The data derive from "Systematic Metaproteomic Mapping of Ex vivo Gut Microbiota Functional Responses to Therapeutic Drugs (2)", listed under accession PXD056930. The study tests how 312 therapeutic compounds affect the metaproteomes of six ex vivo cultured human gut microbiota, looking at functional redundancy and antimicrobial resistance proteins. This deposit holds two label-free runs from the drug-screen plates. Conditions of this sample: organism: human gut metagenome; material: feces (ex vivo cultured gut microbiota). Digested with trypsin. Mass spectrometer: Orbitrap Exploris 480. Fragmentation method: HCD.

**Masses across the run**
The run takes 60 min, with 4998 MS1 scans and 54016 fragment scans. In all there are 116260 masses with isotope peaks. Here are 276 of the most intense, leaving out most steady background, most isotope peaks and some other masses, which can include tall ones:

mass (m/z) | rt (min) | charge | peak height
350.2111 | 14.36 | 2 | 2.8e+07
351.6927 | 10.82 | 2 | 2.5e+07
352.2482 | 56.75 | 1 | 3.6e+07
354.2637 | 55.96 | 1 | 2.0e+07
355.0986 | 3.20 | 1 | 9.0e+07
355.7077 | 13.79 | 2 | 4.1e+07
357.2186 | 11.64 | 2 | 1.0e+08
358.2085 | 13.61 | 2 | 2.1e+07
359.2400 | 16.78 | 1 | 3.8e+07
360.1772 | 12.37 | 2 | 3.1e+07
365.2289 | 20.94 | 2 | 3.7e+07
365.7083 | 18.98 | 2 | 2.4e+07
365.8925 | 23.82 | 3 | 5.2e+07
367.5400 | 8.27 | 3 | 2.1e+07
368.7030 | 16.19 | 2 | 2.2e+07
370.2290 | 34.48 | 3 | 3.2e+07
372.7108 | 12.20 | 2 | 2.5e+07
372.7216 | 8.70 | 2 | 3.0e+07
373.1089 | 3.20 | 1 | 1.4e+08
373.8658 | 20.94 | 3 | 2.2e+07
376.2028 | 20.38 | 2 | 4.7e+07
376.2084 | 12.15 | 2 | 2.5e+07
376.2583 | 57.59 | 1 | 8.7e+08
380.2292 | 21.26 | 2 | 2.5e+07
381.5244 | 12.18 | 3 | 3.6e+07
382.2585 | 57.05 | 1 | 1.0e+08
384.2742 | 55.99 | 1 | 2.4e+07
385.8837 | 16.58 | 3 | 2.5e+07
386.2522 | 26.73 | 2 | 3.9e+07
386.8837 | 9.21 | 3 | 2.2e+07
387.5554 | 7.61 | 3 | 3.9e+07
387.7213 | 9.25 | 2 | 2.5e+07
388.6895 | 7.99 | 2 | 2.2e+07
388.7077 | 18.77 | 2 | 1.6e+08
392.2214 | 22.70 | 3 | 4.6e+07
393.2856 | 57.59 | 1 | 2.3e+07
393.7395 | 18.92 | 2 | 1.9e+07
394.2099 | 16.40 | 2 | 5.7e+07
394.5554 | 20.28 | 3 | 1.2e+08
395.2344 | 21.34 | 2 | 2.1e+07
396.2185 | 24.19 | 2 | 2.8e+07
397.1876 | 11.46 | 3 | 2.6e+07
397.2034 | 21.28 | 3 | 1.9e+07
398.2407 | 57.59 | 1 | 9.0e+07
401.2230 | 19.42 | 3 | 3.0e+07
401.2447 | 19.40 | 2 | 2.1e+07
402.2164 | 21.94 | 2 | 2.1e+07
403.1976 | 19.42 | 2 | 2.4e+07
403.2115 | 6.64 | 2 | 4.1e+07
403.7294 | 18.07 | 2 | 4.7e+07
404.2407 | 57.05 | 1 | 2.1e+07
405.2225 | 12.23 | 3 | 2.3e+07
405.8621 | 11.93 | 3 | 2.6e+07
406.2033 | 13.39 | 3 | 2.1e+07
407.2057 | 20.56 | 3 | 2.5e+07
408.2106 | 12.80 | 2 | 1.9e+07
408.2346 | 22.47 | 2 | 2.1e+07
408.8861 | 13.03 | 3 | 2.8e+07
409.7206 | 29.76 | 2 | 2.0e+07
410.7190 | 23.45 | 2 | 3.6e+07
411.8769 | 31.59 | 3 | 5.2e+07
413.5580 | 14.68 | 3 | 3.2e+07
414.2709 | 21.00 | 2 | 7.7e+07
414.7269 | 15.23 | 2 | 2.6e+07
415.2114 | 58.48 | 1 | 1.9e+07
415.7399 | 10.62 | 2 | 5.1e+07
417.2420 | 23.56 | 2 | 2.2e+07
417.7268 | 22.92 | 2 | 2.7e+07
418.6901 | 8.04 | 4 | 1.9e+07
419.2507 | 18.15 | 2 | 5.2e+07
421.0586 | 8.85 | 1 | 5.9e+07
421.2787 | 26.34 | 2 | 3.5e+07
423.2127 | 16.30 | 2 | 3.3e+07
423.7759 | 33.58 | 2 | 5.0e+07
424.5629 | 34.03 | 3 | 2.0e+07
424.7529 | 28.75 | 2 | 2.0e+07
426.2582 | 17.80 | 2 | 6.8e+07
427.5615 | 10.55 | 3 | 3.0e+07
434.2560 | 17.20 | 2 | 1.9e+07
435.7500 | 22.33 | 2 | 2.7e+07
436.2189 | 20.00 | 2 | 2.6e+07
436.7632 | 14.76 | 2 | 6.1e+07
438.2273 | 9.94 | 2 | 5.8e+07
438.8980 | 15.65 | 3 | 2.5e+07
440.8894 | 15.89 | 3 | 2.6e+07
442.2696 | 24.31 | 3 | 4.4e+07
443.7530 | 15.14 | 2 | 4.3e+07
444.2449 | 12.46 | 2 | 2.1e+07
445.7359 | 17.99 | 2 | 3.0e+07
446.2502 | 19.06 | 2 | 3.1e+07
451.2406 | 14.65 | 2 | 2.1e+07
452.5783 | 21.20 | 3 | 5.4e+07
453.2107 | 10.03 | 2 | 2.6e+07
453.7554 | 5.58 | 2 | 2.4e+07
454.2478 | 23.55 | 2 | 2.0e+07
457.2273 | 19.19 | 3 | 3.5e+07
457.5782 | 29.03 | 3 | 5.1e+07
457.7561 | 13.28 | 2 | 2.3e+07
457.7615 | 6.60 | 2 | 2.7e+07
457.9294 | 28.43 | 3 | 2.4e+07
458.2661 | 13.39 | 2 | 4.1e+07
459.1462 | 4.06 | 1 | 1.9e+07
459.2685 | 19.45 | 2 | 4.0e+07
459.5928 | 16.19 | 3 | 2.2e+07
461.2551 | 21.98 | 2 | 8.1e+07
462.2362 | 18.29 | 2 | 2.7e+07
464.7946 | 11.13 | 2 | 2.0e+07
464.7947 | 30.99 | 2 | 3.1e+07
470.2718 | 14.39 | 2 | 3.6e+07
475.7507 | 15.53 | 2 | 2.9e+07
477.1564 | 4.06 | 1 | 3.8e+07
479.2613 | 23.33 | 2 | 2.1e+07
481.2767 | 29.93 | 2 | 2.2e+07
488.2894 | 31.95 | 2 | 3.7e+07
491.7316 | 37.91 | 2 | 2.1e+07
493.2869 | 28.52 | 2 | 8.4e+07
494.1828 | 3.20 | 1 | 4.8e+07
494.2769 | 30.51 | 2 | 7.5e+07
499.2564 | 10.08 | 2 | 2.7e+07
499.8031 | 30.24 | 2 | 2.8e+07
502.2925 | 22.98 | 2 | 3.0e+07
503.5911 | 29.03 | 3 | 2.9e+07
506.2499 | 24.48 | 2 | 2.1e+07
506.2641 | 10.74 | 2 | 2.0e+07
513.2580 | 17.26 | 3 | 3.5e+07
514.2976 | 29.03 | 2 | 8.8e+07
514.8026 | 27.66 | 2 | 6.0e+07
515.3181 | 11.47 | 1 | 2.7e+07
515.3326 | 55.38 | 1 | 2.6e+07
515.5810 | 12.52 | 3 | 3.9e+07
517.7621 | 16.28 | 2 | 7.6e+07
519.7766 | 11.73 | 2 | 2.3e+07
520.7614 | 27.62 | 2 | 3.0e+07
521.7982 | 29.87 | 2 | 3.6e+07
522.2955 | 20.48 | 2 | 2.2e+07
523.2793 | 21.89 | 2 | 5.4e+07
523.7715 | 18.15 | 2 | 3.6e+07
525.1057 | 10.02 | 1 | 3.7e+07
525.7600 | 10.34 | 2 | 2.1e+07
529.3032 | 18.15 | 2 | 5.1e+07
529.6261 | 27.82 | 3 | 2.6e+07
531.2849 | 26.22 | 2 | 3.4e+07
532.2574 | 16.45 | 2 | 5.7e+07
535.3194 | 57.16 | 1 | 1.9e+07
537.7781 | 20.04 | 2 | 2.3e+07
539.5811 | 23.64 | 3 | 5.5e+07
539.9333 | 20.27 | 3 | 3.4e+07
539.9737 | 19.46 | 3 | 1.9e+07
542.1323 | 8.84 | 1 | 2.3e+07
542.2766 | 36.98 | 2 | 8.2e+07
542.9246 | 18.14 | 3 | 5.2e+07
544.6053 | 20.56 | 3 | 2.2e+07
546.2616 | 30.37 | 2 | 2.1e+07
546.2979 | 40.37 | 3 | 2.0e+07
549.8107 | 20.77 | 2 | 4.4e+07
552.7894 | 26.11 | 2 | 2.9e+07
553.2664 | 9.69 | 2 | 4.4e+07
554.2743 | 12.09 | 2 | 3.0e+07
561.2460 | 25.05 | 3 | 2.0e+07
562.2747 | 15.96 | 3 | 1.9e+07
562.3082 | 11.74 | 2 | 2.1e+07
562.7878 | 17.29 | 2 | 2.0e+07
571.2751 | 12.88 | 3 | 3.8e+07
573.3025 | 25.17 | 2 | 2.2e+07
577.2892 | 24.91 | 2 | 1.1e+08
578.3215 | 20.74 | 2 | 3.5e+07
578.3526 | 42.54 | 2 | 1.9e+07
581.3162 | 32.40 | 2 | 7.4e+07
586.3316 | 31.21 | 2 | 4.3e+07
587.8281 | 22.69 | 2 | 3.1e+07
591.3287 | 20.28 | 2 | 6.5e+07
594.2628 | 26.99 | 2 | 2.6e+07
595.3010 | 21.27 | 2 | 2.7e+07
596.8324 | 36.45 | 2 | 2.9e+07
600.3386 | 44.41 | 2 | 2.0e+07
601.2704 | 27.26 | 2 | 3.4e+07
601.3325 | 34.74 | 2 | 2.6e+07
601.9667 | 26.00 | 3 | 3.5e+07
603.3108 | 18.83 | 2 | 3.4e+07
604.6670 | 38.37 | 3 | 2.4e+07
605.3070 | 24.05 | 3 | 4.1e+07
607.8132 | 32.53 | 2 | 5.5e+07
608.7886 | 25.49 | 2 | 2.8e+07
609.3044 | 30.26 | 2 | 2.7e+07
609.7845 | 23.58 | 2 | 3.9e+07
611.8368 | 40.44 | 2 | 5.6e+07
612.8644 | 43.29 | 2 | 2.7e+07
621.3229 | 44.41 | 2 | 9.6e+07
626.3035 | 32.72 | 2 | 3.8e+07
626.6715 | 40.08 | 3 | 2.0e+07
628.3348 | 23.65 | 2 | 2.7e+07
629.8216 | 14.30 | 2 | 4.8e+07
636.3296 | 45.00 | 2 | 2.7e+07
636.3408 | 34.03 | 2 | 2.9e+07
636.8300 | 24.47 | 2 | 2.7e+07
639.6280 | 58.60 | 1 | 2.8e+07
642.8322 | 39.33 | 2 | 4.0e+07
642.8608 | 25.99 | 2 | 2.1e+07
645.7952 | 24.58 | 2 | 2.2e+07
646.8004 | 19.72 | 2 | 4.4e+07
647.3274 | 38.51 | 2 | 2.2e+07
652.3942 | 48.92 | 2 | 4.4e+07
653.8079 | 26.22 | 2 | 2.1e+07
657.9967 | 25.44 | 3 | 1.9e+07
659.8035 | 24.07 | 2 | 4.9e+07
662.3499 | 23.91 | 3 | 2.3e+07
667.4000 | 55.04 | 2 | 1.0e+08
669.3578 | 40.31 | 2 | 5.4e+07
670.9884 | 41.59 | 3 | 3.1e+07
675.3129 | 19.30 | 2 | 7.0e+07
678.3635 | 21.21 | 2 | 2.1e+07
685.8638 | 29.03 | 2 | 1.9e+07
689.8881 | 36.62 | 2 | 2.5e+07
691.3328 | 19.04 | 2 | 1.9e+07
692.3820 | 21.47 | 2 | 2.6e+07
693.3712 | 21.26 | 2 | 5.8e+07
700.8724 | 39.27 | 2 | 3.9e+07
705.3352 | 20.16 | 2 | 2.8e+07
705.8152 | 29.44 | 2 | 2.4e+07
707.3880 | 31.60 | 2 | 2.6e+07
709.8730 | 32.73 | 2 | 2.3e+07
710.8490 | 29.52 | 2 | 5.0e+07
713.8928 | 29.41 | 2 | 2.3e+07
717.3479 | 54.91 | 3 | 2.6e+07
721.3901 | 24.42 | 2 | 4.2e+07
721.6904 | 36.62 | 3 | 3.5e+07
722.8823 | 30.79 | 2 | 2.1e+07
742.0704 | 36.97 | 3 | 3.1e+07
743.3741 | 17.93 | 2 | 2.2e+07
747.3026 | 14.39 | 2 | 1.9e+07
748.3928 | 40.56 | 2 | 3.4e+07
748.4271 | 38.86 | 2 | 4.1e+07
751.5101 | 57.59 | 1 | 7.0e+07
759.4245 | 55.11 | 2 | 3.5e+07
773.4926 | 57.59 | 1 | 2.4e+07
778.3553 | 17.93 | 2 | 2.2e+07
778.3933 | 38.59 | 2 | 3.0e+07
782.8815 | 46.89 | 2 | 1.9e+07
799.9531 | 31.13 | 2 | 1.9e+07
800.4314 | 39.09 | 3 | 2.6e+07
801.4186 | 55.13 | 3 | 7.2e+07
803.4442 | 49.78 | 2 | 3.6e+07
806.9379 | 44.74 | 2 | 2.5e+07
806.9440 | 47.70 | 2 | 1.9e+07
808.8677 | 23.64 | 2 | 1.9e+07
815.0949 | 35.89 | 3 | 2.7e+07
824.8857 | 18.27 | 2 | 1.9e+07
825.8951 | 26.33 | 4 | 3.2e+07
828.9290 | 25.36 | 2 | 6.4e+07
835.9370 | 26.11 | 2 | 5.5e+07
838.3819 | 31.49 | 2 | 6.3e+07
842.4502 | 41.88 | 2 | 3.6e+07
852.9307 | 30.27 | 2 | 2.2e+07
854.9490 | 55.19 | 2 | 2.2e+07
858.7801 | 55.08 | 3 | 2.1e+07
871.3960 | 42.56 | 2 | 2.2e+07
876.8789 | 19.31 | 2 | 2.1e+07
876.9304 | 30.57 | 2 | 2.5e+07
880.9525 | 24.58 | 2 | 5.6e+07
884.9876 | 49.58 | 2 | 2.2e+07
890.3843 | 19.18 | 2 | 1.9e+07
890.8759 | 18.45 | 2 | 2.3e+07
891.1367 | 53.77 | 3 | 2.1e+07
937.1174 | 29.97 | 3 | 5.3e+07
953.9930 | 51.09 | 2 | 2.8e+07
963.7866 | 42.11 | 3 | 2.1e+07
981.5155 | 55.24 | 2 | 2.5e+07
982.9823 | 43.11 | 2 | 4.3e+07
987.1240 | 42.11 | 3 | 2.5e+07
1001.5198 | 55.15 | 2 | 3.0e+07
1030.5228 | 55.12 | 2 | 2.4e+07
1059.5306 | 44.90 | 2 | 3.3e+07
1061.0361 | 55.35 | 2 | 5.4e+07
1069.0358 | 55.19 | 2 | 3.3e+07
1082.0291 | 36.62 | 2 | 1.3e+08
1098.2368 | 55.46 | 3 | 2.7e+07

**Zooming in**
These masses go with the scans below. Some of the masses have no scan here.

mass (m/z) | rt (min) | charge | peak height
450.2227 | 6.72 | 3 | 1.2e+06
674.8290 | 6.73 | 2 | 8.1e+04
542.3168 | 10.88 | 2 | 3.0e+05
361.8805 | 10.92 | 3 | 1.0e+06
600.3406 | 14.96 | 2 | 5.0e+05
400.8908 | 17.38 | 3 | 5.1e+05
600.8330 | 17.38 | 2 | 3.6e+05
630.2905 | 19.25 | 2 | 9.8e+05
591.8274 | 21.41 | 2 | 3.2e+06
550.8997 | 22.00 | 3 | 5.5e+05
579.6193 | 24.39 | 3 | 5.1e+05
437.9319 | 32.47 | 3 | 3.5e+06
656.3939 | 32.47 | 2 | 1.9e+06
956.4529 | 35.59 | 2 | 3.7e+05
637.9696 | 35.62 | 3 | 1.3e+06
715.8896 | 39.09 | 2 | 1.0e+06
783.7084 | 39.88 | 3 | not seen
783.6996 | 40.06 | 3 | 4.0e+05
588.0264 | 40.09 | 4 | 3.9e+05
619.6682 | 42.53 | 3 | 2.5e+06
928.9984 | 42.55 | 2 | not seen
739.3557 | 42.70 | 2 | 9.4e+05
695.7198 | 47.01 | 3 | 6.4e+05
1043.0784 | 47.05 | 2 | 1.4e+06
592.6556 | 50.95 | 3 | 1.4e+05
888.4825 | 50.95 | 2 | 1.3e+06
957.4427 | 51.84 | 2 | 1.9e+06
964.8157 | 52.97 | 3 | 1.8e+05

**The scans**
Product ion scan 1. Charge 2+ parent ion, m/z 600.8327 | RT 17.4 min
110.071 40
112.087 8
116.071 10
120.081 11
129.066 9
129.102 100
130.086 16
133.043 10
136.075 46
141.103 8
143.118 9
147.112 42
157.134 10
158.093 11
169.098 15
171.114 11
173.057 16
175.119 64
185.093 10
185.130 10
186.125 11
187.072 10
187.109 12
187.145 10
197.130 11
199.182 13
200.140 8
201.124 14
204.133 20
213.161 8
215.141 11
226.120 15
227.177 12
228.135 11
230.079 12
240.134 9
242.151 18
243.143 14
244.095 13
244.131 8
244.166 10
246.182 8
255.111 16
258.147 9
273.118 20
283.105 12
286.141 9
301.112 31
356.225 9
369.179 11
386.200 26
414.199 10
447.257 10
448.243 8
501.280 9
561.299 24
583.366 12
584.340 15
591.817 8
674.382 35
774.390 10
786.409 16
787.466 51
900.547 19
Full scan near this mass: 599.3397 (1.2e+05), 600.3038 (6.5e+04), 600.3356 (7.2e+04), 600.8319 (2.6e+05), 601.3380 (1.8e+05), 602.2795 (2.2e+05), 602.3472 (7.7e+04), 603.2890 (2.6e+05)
Candidate peptides:
* GN(deam)GAILINKDGK - high, 98%
Fragment assignments: 147.112 (y1 +K); 204.133 (y2 +G); 447.257 (y4 +KD); 561.299 (y5 +N); 674.382 (y6 +I); 787.466 (y7 +L); 900.547 (y8 +I); 173.057 (b2 +GN(deam)); 230.079 (b3 +G); 301.112 (b4 +A); 414.199 (b5 +I); 129.102 (y1-H2O); 130.086 (y1-NH3); 186.125 (y2-H2O); 187.109 (y2-NH3); 283.105 (b4-H2O); 273.118 (a4); 386.200 (a5); 591.817 (precursor-H2O++); 242.151 (internal GAI)

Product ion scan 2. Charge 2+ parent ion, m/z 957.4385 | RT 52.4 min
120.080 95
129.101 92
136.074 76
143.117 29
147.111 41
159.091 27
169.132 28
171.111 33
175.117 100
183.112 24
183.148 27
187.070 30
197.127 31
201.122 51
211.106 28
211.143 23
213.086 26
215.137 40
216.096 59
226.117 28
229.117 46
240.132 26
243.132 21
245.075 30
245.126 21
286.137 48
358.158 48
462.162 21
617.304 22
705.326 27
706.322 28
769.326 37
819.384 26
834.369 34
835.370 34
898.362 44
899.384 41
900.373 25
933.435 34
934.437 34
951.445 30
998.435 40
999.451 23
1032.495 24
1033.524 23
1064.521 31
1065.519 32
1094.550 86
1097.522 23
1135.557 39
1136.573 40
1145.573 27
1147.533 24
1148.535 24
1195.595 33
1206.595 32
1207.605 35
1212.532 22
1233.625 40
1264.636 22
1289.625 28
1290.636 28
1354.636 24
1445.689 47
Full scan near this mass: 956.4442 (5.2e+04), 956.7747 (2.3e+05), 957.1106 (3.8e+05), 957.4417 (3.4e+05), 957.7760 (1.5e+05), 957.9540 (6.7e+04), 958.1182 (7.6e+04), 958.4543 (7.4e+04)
Candidate peptides:
* TNMDVM(ox)AALNEAFDTVR - fairly high, 90%
Fragment assignments: 175.117 (y1 +R); 951.445 (y8); 1064.521 (y9 +L); 1135.557 (y10 +A); 1206.595 (y11 +A); 216.096 (b2 +TN); 462.162 (b4 +MD); 933.435 (y8-H2O); 120.080 (imm. F); 934.437 (y8-H2O 13C); 1065.519 (y9 13C); 1207.605 (y11 13C)

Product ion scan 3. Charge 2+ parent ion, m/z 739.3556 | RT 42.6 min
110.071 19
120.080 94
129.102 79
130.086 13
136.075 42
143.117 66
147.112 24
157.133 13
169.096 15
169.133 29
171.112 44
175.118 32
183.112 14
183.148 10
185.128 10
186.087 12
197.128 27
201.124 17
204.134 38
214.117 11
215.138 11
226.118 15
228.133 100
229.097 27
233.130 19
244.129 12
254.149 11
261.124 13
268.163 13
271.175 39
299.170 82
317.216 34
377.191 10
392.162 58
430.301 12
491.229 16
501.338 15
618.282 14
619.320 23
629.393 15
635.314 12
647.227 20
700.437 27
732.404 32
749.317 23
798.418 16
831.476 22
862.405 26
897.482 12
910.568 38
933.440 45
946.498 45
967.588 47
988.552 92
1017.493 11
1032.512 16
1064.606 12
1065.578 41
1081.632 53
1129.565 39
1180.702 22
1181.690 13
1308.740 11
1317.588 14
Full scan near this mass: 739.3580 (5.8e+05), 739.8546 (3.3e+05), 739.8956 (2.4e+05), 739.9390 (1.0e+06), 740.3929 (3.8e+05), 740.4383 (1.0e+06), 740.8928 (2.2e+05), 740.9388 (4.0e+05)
Candidate peptides:
* FSNPVALMEEANR - high, 98%
Fragment assignments: 175.118 (y1 +R); 618.282 (y5); 749.317 (y6 +M); 862.405 (y7 +L); 933.440 (y8 +A); 1032.512 (y9 +V); 1129.565 (y10 +P); 120.080 (imm. F)
Another precursor seems to contribute: AVGAVNGPIAQAILGK, charge 2, m/z 739.94; its peaks: 147.112 (y1); 171.112 (b2); 204.134 (y2); 228.133 (b3); 299.170 (b4); 317.216 (y3); 430.301 (y4); 501.338 (y5); 629.393 (y6); 700.437 (y7); 910.568 (y9); 967.588 (y10); 1081.632 (y11); 1180.702 (y12)

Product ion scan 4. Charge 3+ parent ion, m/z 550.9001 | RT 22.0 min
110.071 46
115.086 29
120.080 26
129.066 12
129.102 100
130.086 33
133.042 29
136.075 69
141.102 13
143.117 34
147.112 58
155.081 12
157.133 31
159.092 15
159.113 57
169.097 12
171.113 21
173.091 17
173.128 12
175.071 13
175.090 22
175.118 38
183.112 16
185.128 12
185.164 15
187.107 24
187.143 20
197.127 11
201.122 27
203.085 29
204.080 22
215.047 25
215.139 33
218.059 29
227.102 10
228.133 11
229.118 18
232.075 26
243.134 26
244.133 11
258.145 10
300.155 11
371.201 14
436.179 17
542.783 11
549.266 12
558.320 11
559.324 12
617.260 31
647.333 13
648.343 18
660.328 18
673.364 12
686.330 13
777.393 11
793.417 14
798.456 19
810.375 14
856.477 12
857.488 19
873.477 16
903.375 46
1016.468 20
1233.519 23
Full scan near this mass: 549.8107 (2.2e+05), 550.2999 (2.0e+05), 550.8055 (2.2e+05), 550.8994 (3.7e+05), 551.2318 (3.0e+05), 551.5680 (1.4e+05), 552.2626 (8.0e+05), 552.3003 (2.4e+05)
Candidate peptides:
* AC(cam)SVGC(cam)IGC(cam)HLC(cam)EK - high, 99%
Fragment assignments: 147.112 (y1 +K); 436.179 (y3 +C(cam)E); 549.266 (y4 +L); 686.330 (y5 +H); 903.375 (y7 +GC(cam)); 1016.468 (y8 +I); 1233.519 (y10 +GC(cam)); 617.260 (y10++); 232.075 (b2 +AC(cam)); 129.102 (y1-H2O); 130.086 (y1-NH3); 258.145 (y2-H2O); 204.080 (a2); 110.071 (imm. H); 133.042 (imm. C(cam))

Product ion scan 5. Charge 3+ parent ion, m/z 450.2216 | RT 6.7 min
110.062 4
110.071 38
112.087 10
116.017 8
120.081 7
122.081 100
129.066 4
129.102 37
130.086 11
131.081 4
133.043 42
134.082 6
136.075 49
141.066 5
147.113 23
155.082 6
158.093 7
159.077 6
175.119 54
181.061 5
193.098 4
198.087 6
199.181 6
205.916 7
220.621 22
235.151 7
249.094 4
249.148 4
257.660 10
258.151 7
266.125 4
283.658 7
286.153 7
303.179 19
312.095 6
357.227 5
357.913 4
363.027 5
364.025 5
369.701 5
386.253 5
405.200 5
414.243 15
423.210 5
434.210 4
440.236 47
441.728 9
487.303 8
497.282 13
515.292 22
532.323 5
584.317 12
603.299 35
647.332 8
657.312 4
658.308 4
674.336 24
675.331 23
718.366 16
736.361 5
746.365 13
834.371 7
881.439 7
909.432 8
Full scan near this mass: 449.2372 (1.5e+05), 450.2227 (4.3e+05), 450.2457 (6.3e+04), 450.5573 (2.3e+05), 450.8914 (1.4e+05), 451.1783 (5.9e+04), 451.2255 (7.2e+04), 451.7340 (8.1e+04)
Candidate peptides:
* RVTGTC(cam)AYHQR - high, 99%
Fragment assignments: 175.119 (y1 +R); 303.179 (y2 +Q); 440.236 (y3 +H); 220.621 (y3++); 603.299 (y4 +Y); 674.336 (y5 +A); 834.371 (y6 +C(cam)); 357.227 (b3 +RVT); 414.243 (b4 +G); 515.292 (b5 +T); 258.151 (b5++); 675.331 (b6 +C(cam)); 746.365 (b7 +A); 909.432 (b8 +Y); 158.093 (y1-NH3); 286.153 (y2-NH3); 423.210 (y3-NH3); 120.081 (b2-NH3++); 497.282 (b5-H2O); 249.148 (b5-H2O++); 657.312 (b6-H2O); 658.308 (b6-NH3); 386.253 (a4); 647.332 (a6); 718.366 (a7); 131.081 (internal TG-CO); 141.066 (internal TG-H2O); 159.077 (internal TG); 266.125 (internal HQ); 110.071 (imm. H); 112.087 (imm. R-NH3); 133.043 (imm. C(cam)); 136.075 (imm. Y)

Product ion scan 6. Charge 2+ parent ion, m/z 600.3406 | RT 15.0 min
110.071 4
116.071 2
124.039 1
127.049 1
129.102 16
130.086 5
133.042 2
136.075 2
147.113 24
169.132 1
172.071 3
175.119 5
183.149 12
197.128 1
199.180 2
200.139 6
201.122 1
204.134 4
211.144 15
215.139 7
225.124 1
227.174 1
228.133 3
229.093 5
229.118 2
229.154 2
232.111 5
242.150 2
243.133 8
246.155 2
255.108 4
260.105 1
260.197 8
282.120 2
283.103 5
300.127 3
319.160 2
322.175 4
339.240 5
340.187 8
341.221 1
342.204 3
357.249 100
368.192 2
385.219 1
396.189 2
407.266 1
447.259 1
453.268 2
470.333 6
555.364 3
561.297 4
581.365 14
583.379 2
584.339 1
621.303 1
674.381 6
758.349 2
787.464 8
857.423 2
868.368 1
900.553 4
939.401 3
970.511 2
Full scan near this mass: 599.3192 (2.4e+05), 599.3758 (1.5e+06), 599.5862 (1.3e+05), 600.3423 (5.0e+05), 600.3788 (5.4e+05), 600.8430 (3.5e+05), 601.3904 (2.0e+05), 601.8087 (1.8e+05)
Relative to scan 1, this peptide measures about 0.98 Da lighter. The peaks in common include that scan's y1, y2, y4, y5, y6, y7 and y8. Moved by the same mass: that scan's b2 to 172.071, b3 to 229.093, b4 to 300.127.
Candidate peptides:
* GNGAILINKDGK - high, 99%
Fragment assignments: 147.113 (y1 +K); 204.134 (y2 +G); 319.160 (y3 +D); 447.259 (y4 +K); 561.297 (y5 +N); 674.381 (y6 +I); 787.464 (y7 +L); 900.553 (y8 +I); 172.071 (b2 +GN); 229.093 (b3 +G); 300.127 (b4 +A); 129.102 (y1-H2O); 130.086 (y1-NH3); 282.120 (b4-H2O); 283.103 (b4-NH3); 396.189 (b5-NH3); 242.150 (internal GAI)

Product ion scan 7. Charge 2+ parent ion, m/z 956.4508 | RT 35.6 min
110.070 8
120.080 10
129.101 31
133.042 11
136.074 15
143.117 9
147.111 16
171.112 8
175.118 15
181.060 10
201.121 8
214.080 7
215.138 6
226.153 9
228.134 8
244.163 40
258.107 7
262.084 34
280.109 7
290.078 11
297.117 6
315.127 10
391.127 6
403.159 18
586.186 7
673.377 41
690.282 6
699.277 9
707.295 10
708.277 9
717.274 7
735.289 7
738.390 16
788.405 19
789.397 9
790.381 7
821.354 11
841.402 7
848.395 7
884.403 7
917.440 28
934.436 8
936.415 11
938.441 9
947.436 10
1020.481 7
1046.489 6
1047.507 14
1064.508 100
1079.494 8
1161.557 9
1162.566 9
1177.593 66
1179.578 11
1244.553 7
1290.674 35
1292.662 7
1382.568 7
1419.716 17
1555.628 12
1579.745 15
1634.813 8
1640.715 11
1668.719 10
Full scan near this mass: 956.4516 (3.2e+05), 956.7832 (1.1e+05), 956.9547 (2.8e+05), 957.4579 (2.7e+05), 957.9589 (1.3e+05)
Candidate peptides:
* GSSTC(cam)ELIFEDC(cam)RIPK - high, 99%
Fragment assignments: 147.111 (y1 +K); 244.163 (y2 +P); 673.377 (y5 +C(cam)RI); 788.405 (y6 +D); 917.440 (y7 +E); 1064.508 (y8 +F); 1177.593 (y9 +I); 1290.674 (y10 +L); 1419.716 (y11 +E); 1579.745 (y12 +C(cam)); 790.381 (y12++); 735.289 (b7); 1555.628 (b13); 1668.719 (b14 +I); 129.101 (y1-H2O); 226.153 (y2-H2O); 1046.489 (y8-H2O); 214.080 (b3-H2O); 315.127 (b4-H2O); 717.274 (b7-H2O); 707.295 (a7); 1640.715 (a14); 947.436 (precursor-H2O++); 262.084 (internal TC(cam)); 290.078 (internal C(cam)E); 391.127 (internal TC(cam)E); 403.159 (internal C(cam)EL); 120.080 (imm. F); 133.042 (imm. C(cam))

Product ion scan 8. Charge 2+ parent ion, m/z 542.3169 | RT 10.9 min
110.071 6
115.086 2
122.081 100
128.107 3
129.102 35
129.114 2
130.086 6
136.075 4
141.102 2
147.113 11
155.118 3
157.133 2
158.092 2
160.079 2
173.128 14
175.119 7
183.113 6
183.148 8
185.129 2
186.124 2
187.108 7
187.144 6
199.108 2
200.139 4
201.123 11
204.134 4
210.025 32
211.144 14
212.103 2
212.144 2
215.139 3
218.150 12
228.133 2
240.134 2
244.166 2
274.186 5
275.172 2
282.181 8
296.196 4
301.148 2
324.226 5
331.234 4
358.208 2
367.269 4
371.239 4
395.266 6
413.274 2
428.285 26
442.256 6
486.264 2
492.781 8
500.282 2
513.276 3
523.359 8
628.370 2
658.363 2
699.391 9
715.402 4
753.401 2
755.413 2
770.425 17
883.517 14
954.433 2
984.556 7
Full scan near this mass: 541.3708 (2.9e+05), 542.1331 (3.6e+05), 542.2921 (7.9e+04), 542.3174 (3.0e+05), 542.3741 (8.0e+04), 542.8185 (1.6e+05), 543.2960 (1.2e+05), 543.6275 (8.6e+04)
Candidate peptides:
* VTLAGRPNAGK - high, 98%
Fragment assignments: 147.113 (y1 +K); 204.134 (y2 +G); 275.172 (y3 +A); 486.264 (y5 +PN); 699.391 (y7 +GR); 770.425 (y8 +A); 883.517 (y9 +L); 442.256 (y9++); 984.556 (y10 +T); 492.781 (y10++); 201.123 (b2 +VT); 129.102 (y1-H2O); 130.086 (y1-NH3); 186.124 (y2-H2O); 187.108 (y2-NH3); 753.401 (y8-NH3); 183.113 (b2-H2O); 296.196 (b3-H2O); 173.128 (a2); 129.114 (imm. R)

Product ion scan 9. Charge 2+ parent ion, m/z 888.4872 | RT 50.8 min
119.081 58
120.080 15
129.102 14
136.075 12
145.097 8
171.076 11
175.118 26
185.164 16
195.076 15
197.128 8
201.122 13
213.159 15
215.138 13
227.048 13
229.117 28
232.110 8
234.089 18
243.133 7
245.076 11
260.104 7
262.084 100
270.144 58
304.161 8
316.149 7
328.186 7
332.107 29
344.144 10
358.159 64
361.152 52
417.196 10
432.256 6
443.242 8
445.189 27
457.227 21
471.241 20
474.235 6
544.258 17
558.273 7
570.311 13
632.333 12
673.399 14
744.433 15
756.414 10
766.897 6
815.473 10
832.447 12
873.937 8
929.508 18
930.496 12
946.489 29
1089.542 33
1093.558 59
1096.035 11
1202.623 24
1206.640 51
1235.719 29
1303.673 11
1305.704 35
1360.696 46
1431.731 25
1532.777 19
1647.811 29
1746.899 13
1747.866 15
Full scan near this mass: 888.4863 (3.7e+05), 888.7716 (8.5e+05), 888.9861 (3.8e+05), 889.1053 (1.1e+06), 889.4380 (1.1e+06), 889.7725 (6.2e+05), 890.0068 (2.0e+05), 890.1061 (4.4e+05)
Candidate peptides:
* IDEIVIFNSLGSEAIR - fairly high, 90%
Fragment assignments: 175.118 (y1 +R); 632.333 (y6); 832.447 (y8 +SL); 946.489 (y9 +N); 1093.558 (y10 +F); 1206.640 (y11 +I); 1305.704 (y12 +V); 229.117 (b2 +ID); 358.159 (b3 +E); 471.241 (b4 +I); 570.311 (b5 +V); 201.122 (a2); 457.227 (internal DEIV); 120.080 (imm. F)
Another precursor seems to contribute: TC(cam)VITDDIVDTAGTLC(cam)NAAGALKER, charge 3, m/z 888.77; its peaks: 262.084 (b2); 304.161 (y2); 361.152 (b3); 432.256 (y3); 474.235 (b4); 673.399 (y6); 744.433 (y7); 815.473 (y8); 929.508 (y9); 1089.542 (y10); 1202.623 (y11); 1303.673 (y12); 1360.696 (y13); 1431.731 (y14); 1532.777 (y15); 1647.811 (y16)

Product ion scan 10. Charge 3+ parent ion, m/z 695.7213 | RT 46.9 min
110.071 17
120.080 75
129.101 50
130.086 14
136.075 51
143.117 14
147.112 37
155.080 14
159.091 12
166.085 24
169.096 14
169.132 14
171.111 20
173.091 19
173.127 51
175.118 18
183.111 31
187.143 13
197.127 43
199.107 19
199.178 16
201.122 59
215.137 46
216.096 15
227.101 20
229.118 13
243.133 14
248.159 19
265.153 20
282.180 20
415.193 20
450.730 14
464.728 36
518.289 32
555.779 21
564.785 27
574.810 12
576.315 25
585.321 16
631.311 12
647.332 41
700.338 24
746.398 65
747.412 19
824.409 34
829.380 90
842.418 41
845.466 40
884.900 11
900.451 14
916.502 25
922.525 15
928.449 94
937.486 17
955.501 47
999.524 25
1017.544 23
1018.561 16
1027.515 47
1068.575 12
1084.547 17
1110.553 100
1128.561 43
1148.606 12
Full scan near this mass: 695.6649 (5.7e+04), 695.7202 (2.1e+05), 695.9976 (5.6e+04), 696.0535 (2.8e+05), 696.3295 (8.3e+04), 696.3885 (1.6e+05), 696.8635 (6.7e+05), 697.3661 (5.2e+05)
Candidate peptides:
* VPTPTGSTTILTAVVEGNVTK - high, 99%
Fragment assignments: 147.112 (y1 +K); 248.159 (y2 +T); 518.289 (y5 +GNV); 647.332 (y6 +E); 746.398 (y7 +V); 845.466 (y8 +V); 916.502 (y9 +A); 1017.544 (y10 +T); 197.127 (b2 +VP); 842.418 (b9); 955.501 (b10 +I); 1068.575 (b11 +L); 129.101 (y1-H2O); 130.086 (y1-NH3); 824.409 (b9-H2O); 937.486 (b10-H2O); 169.132 (a2)

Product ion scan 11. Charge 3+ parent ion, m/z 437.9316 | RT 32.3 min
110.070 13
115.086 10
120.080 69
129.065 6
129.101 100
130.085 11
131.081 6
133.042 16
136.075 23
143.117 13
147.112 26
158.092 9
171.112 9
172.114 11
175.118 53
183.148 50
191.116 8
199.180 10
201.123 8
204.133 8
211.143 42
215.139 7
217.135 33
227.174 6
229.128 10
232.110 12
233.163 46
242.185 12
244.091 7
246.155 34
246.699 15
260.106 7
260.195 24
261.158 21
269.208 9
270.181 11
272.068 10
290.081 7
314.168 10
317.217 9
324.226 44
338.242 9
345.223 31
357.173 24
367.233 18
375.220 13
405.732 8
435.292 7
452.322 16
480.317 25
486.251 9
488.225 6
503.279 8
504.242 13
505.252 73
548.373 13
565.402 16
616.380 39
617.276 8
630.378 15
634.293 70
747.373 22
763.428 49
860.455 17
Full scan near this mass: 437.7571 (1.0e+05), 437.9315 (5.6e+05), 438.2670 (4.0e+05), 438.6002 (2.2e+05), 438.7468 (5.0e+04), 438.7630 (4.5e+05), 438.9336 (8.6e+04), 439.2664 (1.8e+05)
Candidate peptides:
* LKPILIEC(cam)VAR - high, 98%
Fragment assignments: 175.118 (y1 +R); 246.155 (y2 +A); 345.223 (y3 +V); 505.252 (y4 +C(cam)); 634.293 (y5 +E); 747.373 (y6 +I); 860.455 (y7 +L); 242.185 (b2 +LK); 452.322 (b4 +PI); 565.402 (b5 +L); 158.092 (y1-NH3); 229.128 (y2-NH3); 488.225 (y4-NH3); 617.276 (y5-NH3); 435.292 (b4-NH3); 548.373 (b5-NH3); 324.226 (internal PIL); 133.042 (imm. C(cam))

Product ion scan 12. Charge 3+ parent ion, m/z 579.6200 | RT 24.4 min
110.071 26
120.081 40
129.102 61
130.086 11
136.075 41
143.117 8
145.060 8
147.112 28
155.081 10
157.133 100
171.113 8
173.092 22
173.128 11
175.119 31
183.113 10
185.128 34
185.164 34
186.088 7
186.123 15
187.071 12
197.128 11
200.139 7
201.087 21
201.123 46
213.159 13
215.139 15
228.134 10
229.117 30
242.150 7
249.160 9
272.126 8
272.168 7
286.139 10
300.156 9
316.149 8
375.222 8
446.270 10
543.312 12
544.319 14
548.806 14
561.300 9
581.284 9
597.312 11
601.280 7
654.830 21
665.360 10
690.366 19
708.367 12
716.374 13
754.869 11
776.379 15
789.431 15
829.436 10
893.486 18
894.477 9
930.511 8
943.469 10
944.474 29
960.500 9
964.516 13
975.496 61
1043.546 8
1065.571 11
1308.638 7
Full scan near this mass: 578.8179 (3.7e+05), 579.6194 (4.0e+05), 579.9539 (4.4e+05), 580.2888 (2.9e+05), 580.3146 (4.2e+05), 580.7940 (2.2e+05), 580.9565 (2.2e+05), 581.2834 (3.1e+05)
Candidate peptides:
* VEAEN(deam)GATAGKFDLASR - high, 98%
Fragment assignments: 175.119 (y1 +R); 446.270 (y4 +LAS); 561.300 (y5 +D); 708.367 (y6 +F); 893.486 (y8 +GK); 964.516 (y9 +A); 1065.571 (y10 +T); 597.312 (y12++ +GA); 1308.638 (y13 +N(deam)); 654.830 (y13++); 754.869 (y15++ +AE); 229.117 (b2 +VE); 300.156 (b3 +A); 690.366 (y6-H2O); 201.123 (a2); 120.081 (imm. F)

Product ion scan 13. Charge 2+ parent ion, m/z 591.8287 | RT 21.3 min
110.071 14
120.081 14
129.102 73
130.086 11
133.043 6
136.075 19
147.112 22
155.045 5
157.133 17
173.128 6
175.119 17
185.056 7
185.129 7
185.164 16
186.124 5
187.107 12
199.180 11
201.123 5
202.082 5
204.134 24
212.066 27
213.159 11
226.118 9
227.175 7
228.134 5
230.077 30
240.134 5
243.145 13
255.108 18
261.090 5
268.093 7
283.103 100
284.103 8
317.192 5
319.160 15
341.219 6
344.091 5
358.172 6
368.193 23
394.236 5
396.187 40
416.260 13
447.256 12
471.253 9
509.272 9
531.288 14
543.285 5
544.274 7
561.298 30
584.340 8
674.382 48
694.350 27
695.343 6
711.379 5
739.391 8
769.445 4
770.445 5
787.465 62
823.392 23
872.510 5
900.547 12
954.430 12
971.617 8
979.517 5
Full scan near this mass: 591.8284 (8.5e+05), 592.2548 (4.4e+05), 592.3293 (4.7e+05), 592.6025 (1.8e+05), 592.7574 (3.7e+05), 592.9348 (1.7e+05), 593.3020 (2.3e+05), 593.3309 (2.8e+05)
Against scan 6, this peptide measures about 17.02 Da lighter. Shared peaks include that scan's y1, y2, y3, y4, y5, y6, y7 and y8. Shifted by that mass: scan 6's b2 to 155.045, b3 to 212.066, b4 to 283.103.
Candidate peptides:
* GN(-nh3)GAILINKDGK - medium, 70%
Fragment assignments: 147.112 (y1 +K); 204.134 (y2 +G); 319.160 (y3 +D); 447.256 (y4 +K); 561.298 (y5 +N); 674.382 (y6 +I); 787.465 (y7 +L); 394.236 (y7++); 900.547 (y8 +I); 155.045 (b2 +GN(-nh3)); 212.066 (b3 +G); 283.103 (b4 +A); 396.187 (b5 +I); 509.272 (b6 +L); 979.517 (b10); 129.102 (y1-H2O); 130.086 (y1-NH3); 186.124 (y2-H2O); 187.107 (y2-NH3); 543.285 (y5-H2O); 544.274 (y5-NH3); 770.445 (y7-NH3); 255.108 (a4); 368.193 (a5); 157.133 (internal AI-CO); 185.129 (internal AI); 199.180 (internal IL-CO); 227.175 (internal IL); 228.134 (internal IN); 243.145 (internal NK); 341.219 (internal LIN); 358.172 (internal NKD); 471.253 (internal INKD)

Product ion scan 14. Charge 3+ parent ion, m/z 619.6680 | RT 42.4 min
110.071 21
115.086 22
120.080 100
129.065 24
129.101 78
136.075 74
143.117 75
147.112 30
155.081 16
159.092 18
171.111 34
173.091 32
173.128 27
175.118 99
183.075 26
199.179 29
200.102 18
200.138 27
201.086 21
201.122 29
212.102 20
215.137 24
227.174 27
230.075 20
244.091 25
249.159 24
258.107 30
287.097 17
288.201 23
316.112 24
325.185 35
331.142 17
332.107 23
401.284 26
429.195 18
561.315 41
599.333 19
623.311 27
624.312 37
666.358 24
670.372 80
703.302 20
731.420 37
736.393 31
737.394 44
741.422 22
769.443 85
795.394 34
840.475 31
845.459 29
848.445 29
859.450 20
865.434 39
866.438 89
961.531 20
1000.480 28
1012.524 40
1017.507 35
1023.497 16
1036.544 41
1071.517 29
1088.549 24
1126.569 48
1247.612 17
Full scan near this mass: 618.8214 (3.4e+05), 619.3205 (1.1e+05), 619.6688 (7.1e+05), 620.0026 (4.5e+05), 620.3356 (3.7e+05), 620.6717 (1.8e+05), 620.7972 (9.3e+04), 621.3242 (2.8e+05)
Candidate peptides:
* KLLDEAVAGDNIGC(cam)LLR - high, 99%
Fragment assignments: 175.118 (y1 +R); 288.201 (y2 +L); 401.284 (y3 +L); 561.315 (y4 +C(cam)); 731.420 (y6 +IG); 845.459 (y7 +N); 1017.507 (y9 +GD); 1088.549 (y10 +A); 599.333 (b5); 670.372 (b6 +A); 769.443 (b7 +V); 840.475 (b8 +A); 1012.524 (b10 +GD); 1126.569 (b11 +N); 1000.480 (y9-NH3); 1071.517 (y10-NH3); 244.091 (internal AGD); 287.097 (internal GDN); 316.112 (internal DEA); 331.142 (internal IGC(cam)); 429.195 (internal LDEA)
Another precursor seems to contribute: EAGIELSDFVR, charge 2, m/z 618.32; its peaks: 201.086 (b2); 258.107 (b3); 623.311 (y5); 736.393 (y6); 865.434 (y7)

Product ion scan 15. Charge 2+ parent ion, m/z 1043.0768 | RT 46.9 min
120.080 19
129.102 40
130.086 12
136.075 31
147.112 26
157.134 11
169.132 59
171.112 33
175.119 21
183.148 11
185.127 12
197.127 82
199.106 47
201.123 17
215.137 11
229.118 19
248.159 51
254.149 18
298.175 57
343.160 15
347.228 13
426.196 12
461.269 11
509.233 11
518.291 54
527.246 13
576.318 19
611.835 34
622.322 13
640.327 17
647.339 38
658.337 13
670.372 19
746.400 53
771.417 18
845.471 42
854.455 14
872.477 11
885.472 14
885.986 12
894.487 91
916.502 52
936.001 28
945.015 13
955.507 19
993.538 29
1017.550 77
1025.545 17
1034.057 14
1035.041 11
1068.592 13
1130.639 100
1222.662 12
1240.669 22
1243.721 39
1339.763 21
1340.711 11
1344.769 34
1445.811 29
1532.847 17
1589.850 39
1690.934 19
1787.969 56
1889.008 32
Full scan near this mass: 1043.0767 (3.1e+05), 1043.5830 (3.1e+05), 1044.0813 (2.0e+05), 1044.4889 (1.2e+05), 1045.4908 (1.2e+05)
The same neutral mass as scan 10, at another charge and at about the same time. The peaks in common include that scan's y1, y2, y5, y6, y7, y8, y9 and y10.
Candidate peptides:
* VPTPTGSTTILTAVVEGNVTK - high, 99%
Fragment assignments: 147.112 (y1 +K); 248.159 (y2 +T); 347.228 (y3 +V); 461.269 (y4 +N); 518.291 (y5 +G); 647.339 (y6 +E); 746.400 (y7 +V); 845.471 (y8 +V); 916.502 (y9 +A); 1017.550 (y10 +T); 1130.639 (y11 +L); 1243.721 (y12 +I); 1344.769 (y13 +T); 1445.811 (y14 +T); 1532.847 (y15 +S); 1589.850 (y16 +G); 1690.934 (y17 +T); 1787.969 (y18 +P); 894.487 (y18++); 1889.008 (y19 +T); 945.015 (y19++); 993.538 (y20++ +P); 197.127 (b2 +VP); 298.175 (b3 +T); 640.327 (b7); 955.507 (b10 +TTI); 1068.592 (b11 +L); 1240.669 (b13 +TA); 129.102 (y1-H2O); 130.086 (y1-NH3); 885.472 (y18-H2O++); 936.001 (y19-H2O++); 622.322 (b7-H2O); 1222.662 (b13-H2O); 169.132 (a2); 1034.057 (precursor-H2O++); 171.112 (internal AV); 199.106 (internal PT); 201.123 (internal VT); 215.137 (internal TI); 229.118 (internal VE); 343.160 (internal PTGS)

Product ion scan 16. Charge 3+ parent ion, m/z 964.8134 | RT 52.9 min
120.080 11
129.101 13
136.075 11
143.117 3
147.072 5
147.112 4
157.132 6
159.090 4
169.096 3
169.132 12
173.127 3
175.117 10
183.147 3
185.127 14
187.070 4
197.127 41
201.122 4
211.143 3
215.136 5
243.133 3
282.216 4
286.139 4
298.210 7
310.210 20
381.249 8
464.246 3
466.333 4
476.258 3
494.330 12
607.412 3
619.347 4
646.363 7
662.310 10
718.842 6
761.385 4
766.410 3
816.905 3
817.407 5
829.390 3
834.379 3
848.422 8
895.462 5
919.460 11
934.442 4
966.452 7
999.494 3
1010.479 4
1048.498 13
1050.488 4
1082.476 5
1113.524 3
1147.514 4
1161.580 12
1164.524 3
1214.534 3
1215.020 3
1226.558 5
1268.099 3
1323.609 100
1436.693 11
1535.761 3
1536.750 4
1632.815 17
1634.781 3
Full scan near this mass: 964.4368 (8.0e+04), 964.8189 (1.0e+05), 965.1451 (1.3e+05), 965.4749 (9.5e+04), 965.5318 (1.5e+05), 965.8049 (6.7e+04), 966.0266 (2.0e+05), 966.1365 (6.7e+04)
Candidate peptides:
* SKIENQEGLNNFDEILEASDGIMVAR - fairly high, 90%
Fragment assignments: 175.117 (y1 +R); 476.258 (y4 +MVA); 646.363 (y6 +GI); 761.385 (y7 +D); 848.422 (y8 +S); 919.460 (y9 +A); 1048.498 (y10 +E); 1161.580 (y11 +L); 829.390 (b7); 999.494 (b9 +GL); 1113.524 (b10 +N); 120.080 (imm. F)

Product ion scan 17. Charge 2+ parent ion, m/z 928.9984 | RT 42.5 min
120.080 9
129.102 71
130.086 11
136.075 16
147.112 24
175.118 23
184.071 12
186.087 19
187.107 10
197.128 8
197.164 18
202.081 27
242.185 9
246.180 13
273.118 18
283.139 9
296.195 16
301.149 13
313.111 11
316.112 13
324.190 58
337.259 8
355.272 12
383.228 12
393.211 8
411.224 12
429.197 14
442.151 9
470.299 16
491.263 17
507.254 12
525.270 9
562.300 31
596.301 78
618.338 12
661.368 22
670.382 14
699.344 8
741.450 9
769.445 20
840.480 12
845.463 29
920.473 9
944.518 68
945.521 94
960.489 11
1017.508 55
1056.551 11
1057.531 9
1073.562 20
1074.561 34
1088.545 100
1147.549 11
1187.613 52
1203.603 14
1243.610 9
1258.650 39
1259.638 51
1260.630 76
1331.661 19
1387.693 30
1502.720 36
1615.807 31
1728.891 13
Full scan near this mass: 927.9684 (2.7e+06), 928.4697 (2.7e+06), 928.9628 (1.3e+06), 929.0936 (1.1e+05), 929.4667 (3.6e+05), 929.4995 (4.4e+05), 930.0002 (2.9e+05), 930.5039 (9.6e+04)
Same neutral mass as scan 14, in a different charge state and at about the same time. Recurring here: scan 14's b6, b7, b8, y1, y7, y9 and y10.
Candidate peptides:
* KLLDEAVAGDNIGC(cam)LLR - high, 99%
Fragment assignments: 175.118 (y1 +R); 618.338 (y5); 845.463 (y7 +NI); 960.489 (y8 +D); 1017.508 (y9 +G); 1088.545 (y10 +A); 1187.613 (y11 +V); 1258.650 (y12 +A); 1387.693 (y13 +E); 1502.720 (y14 +D); 1615.807 (y15 +L); 1728.891 (y16 +L); 242.185 (b2 +KL); 355.272 (b3 +L); 470.299 (b4 +D); 670.382 (b6 +EA); 769.445 (b7 +V); 840.480 (b8 +A); 337.259 (b3-H2O); 741.450 (a7); 920.473 (precursor-NH3++); 316.112 (internal DEA); 429.197 (internal LDEA)

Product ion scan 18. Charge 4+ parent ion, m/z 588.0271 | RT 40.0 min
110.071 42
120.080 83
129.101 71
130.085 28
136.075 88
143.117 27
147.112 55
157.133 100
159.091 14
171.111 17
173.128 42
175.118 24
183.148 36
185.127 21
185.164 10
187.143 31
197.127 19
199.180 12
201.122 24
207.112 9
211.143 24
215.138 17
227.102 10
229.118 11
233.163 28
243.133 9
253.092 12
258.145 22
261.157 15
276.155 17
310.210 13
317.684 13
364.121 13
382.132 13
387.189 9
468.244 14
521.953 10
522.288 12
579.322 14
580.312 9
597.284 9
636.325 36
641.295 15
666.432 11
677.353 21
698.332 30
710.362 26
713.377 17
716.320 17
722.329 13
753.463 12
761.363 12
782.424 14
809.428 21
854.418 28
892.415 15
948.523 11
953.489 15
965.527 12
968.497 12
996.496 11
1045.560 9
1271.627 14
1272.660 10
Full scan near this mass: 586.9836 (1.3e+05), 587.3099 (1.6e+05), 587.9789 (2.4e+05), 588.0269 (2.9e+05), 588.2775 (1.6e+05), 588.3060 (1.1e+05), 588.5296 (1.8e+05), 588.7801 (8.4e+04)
Candidate peptides:
* AIEDHFDSYPELERELEEK - fairly high, 90%
Fragment assignments: 147.112 (y1 +K); 276.155 (y2 +E); 1045.560 (y8); 1271.627 (y10 +PE); 636.325 (y10++); 761.363 (y12++ +SY); 892.415 (y14++ +FD); 722.329 (y17+++ +EDH); 185.127 (b2 +AI); 129.101 (y1-H2O); 130.085 (y1-NH3); 258.145 (y2-H2O); 387.189 (y3-H2O); 157.133 (a2); 364.121 (internal EDH-H2O); 382.132 (internal EDH); 110.071 (imm. H); 120.080 (imm. F); 136.075 (imm. Y)
Another precursor seems to contribute: TLIHNMVVGVTEGYTK, charge 3, m/z 587.98; its peaks: 215.138 (b2); 468.244 (y4); 579.322 (b5); 597.284 (y5); 698.332 (y6); 710.362 (b6); 809.428 (b7); 854.418 (y8); 953.489 (y9)

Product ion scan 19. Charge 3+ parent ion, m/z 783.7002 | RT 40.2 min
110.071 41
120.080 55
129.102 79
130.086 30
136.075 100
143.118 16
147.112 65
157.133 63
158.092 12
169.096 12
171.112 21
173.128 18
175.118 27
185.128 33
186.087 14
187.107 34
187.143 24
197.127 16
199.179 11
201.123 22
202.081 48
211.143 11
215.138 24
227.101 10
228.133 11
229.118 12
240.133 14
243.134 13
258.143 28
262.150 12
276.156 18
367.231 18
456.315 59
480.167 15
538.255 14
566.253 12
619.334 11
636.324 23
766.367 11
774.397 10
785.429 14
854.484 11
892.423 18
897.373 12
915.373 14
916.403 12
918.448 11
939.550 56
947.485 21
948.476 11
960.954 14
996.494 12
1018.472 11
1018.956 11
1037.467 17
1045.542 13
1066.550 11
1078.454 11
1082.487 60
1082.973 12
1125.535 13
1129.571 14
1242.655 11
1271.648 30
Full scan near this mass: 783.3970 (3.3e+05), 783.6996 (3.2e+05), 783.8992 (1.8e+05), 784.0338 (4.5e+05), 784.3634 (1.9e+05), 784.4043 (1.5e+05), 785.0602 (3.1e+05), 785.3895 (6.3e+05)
Same neutral mass as scan 18, in a different charge state and at about the same time. Recurring here: scan 18's b2, y1, y2, y8, y10, y10++ and y14++.
Candidate peptides:
* AIEDHFDSYPELERELEEK - high, 99%
Fragment assignments: 147.112 (y1 +K); 276.156 (y2 +E); 1045.542 (y8); 1271.648 (y10 +PE); 636.324 (y10++); 892.423 (y14++); 960.954 (y15++ +H); 1018.472 (y16++ +D); 1082.973 (y17++ +E); 185.128 (b2 +AI); 566.253 (b5 +EDH); 915.373 (b8 +FDS); 1078.454 (b9 +Y); 916.403 (b15++); 1037.467 (b17++ +LE); 129.102 (y1-H2O); 130.086 (y1-NH3); 258.143 (y2-H2O); 785.429 (y6-H2O); 897.373 (b8-H2O); 157.133 (a2); 538.255 (a5); 215.138 (internal IE-CO); 227.101 (internal PE); 243.134 (internal IE); 110.071 (imm. H); 120.080 (imm. F); 136.075 (imm. Y)

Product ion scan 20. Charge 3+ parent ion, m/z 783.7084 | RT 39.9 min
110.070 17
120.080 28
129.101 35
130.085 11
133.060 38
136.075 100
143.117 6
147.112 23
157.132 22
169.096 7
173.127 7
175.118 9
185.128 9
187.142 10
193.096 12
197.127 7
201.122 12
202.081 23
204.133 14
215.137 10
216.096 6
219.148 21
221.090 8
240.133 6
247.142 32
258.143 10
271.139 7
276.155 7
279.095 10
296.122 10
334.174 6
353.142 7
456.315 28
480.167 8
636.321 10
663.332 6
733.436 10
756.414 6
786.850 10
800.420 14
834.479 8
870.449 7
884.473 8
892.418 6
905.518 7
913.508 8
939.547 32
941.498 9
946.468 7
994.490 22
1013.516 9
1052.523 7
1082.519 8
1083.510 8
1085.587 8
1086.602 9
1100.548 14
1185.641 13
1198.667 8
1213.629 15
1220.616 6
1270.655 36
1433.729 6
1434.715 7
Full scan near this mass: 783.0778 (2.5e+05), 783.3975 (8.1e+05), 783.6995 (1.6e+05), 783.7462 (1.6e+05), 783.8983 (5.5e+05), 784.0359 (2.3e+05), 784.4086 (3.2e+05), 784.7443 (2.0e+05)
Same neutral mass as scan 18, in a different charge state and at about the same time. Recurring here: scan 18's b2, y1, y2, y10++ and y14++.
Candidate peptides:
* AIEDHFDSYPELERELEEK - fairly high, 90%
Fragment assignments: 147.112 (y1 +K); 276.155 (y2 +E); 636.321 (y10++); 1434.715 (y11 +Y); 892.418 (y14++ +FDS); 185.128 (b2 +AI); 129.101 (y1-H2O); 130.085 (y1-NH3); 258.143 (y2-H2O); 157.132 (a2); 110.070 (imm. H); 120.080 (imm. F); 136.075 (imm. Y)

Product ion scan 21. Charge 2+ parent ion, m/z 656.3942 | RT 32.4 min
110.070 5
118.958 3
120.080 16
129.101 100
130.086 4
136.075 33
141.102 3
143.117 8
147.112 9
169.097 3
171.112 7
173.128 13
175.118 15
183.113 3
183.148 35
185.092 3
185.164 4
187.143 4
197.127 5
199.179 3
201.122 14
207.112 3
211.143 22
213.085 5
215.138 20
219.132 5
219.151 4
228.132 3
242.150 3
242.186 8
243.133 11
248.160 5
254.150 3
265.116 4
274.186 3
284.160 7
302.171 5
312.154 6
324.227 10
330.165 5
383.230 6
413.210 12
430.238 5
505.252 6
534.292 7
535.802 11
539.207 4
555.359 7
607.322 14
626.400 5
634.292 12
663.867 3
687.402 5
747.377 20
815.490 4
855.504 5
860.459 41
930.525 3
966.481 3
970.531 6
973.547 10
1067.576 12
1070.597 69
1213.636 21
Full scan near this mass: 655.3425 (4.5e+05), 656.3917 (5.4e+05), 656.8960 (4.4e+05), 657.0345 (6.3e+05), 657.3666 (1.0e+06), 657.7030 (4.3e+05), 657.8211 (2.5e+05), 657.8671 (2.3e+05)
The same neutral mass as scan 11, in a different charge state and at about the same time. Shared peaks include that scan's b2, y1, y4, y5, y6 and y7.
Candidate peptides:
* LKPILIEC(cam)VAR - high, 98%
Fragment assignments: 175.118 (y1 +R); 505.252 (y4 +C(cam)VA); 634.292 (y5 +E); 747.377 (y6 +I); 860.459 (y7 +L); 973.547 (y8 +I); 1070.597 (y9 +P); 535.802 (y9++); 242.186 (b2 +LK); 324.227 (internal PIL)
Another precursor seems to contribute: LESITVLPADDKGPVSVTK, charge 3, m/z 657.03; its peaks: 147.112 (y1); 243.133 (b2); 248.160 (y2); 330.165 (b3); 687.402 (y7); 815.490 (y8); 930.525 (y9); 1213.636 (y12)

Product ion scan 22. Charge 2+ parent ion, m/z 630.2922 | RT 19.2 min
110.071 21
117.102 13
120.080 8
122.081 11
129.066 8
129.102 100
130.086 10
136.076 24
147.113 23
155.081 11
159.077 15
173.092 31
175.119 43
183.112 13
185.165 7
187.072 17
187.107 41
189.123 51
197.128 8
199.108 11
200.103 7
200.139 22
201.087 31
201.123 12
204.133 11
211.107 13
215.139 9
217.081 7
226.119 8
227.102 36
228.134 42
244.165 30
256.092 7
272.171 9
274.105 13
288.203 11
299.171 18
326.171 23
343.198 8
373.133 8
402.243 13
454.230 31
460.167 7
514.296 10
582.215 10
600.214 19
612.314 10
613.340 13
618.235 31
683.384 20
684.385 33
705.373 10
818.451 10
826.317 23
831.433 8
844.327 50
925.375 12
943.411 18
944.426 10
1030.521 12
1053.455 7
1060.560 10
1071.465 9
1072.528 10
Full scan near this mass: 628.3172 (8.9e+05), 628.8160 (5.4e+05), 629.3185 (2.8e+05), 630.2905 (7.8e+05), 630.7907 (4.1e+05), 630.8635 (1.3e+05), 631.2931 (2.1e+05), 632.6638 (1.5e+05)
Candidate peptides:
* AEGDTGSPEVQVA - high, 99%
Fragment assignments: 189.123 (y2 +VA); 201.087 (b2 +AE); 373.133 (b4 +GD); 618.235 (b7 +TGS); 844.327 (b9 +PE); 943.411 (b10 +V); 1071.465 (b11 +Q); 299.171 (y3-H2O); 826.317 (b9-H2O); 925.375 (b10-H2O); 1053.455 (b11-H2O); 173.092 (a2); 256.092 (internal GDT-H2O); 274.105 (internal GDT); 326.171 (internal PEV); 454.230 (internal PEVQ)

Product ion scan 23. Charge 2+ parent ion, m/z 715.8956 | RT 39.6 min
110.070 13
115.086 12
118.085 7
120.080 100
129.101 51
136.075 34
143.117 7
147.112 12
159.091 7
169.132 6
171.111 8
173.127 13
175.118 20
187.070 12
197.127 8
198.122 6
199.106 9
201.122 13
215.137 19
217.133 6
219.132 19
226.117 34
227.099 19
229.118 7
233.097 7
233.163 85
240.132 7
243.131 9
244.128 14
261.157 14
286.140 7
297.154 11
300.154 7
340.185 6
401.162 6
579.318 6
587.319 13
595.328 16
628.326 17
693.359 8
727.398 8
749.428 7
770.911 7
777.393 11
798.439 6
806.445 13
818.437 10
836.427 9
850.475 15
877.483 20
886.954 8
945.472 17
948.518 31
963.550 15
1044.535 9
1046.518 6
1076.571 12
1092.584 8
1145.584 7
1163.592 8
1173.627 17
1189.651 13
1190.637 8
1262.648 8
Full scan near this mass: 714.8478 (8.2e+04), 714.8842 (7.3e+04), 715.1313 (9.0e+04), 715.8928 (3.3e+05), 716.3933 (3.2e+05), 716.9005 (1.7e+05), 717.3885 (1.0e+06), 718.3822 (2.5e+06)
Candidate peptides:
* SGLPQAALNYIQR - fairly high, 90%
Fragment assignments: 175.118 (y1 +R); 579.318 (y4 +YIQ); 693.359 (y5 +N); 806.445 (y6 +L); 877.483 (y7 +A); 948.518 (y8 +A); 1076.571 (y9 +Q); 1173.627 (y10 +P); 587.319 (y10++); 240.132 (b3-H2O); 136.075 (imm. Y)

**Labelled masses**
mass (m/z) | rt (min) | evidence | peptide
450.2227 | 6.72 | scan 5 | RVTGTC(cam)AYHQR
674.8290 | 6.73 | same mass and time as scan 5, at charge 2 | RVTGTC(cam)AYHQR
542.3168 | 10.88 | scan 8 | VTLAGRPNAGK
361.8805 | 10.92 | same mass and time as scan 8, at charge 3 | VTLAGRPNAGK
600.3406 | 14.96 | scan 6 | GNGAILINKDGK
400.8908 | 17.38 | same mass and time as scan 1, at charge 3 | GN(deam)GAILINKDGK
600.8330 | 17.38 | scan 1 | GN(deam)GAILINKDGK
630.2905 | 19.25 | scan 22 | AEGDTGSPEVQVA
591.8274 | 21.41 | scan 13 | GN(-nh3)GAILINKDGK (uncertain)
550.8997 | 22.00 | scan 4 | AC(cam)SVGC(cam)IGC(cam)HLC(cam)EK
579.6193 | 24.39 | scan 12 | VEAEN(deam)GATAGKFDLASR
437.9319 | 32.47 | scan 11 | LKPILIEC(cam)VAR
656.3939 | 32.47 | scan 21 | LKPILIEC(cam)VAR
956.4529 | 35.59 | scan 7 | GSSTC(cam)ELIFEDC(cam)RIPK
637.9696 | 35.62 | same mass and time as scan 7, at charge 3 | GSSTC(cam)ELIFEDC(cam)RIPK
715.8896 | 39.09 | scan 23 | SGLPQAALNYIQR
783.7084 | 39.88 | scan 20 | AIEDHFDSYPELERELEEK
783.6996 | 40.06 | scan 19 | AIEDHFDSYPELERELEEK
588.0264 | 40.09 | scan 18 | AIEDHFDSYPELERELEEK
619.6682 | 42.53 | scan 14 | KLLDEAVAGDNIGC(cam)LLR
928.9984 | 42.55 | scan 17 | KLLDEAVAGDNIGC(cam)LLR
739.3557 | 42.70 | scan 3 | FSNPVALMEEANR
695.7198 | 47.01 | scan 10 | VPTPTGSTTILTAVVEGNVTK
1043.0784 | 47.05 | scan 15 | VPTPTGSTTILTAVVEGNVTK
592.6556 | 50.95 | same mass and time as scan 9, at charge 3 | IDEIVIFNSLGSEAIR
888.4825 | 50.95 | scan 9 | IDEIVIFNSLGSEAIR
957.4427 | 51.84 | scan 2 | TNMDVM(ox)AALNEAFDTVR
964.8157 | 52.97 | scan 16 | SKIENQEGLNNFDEILEASDGIMVAR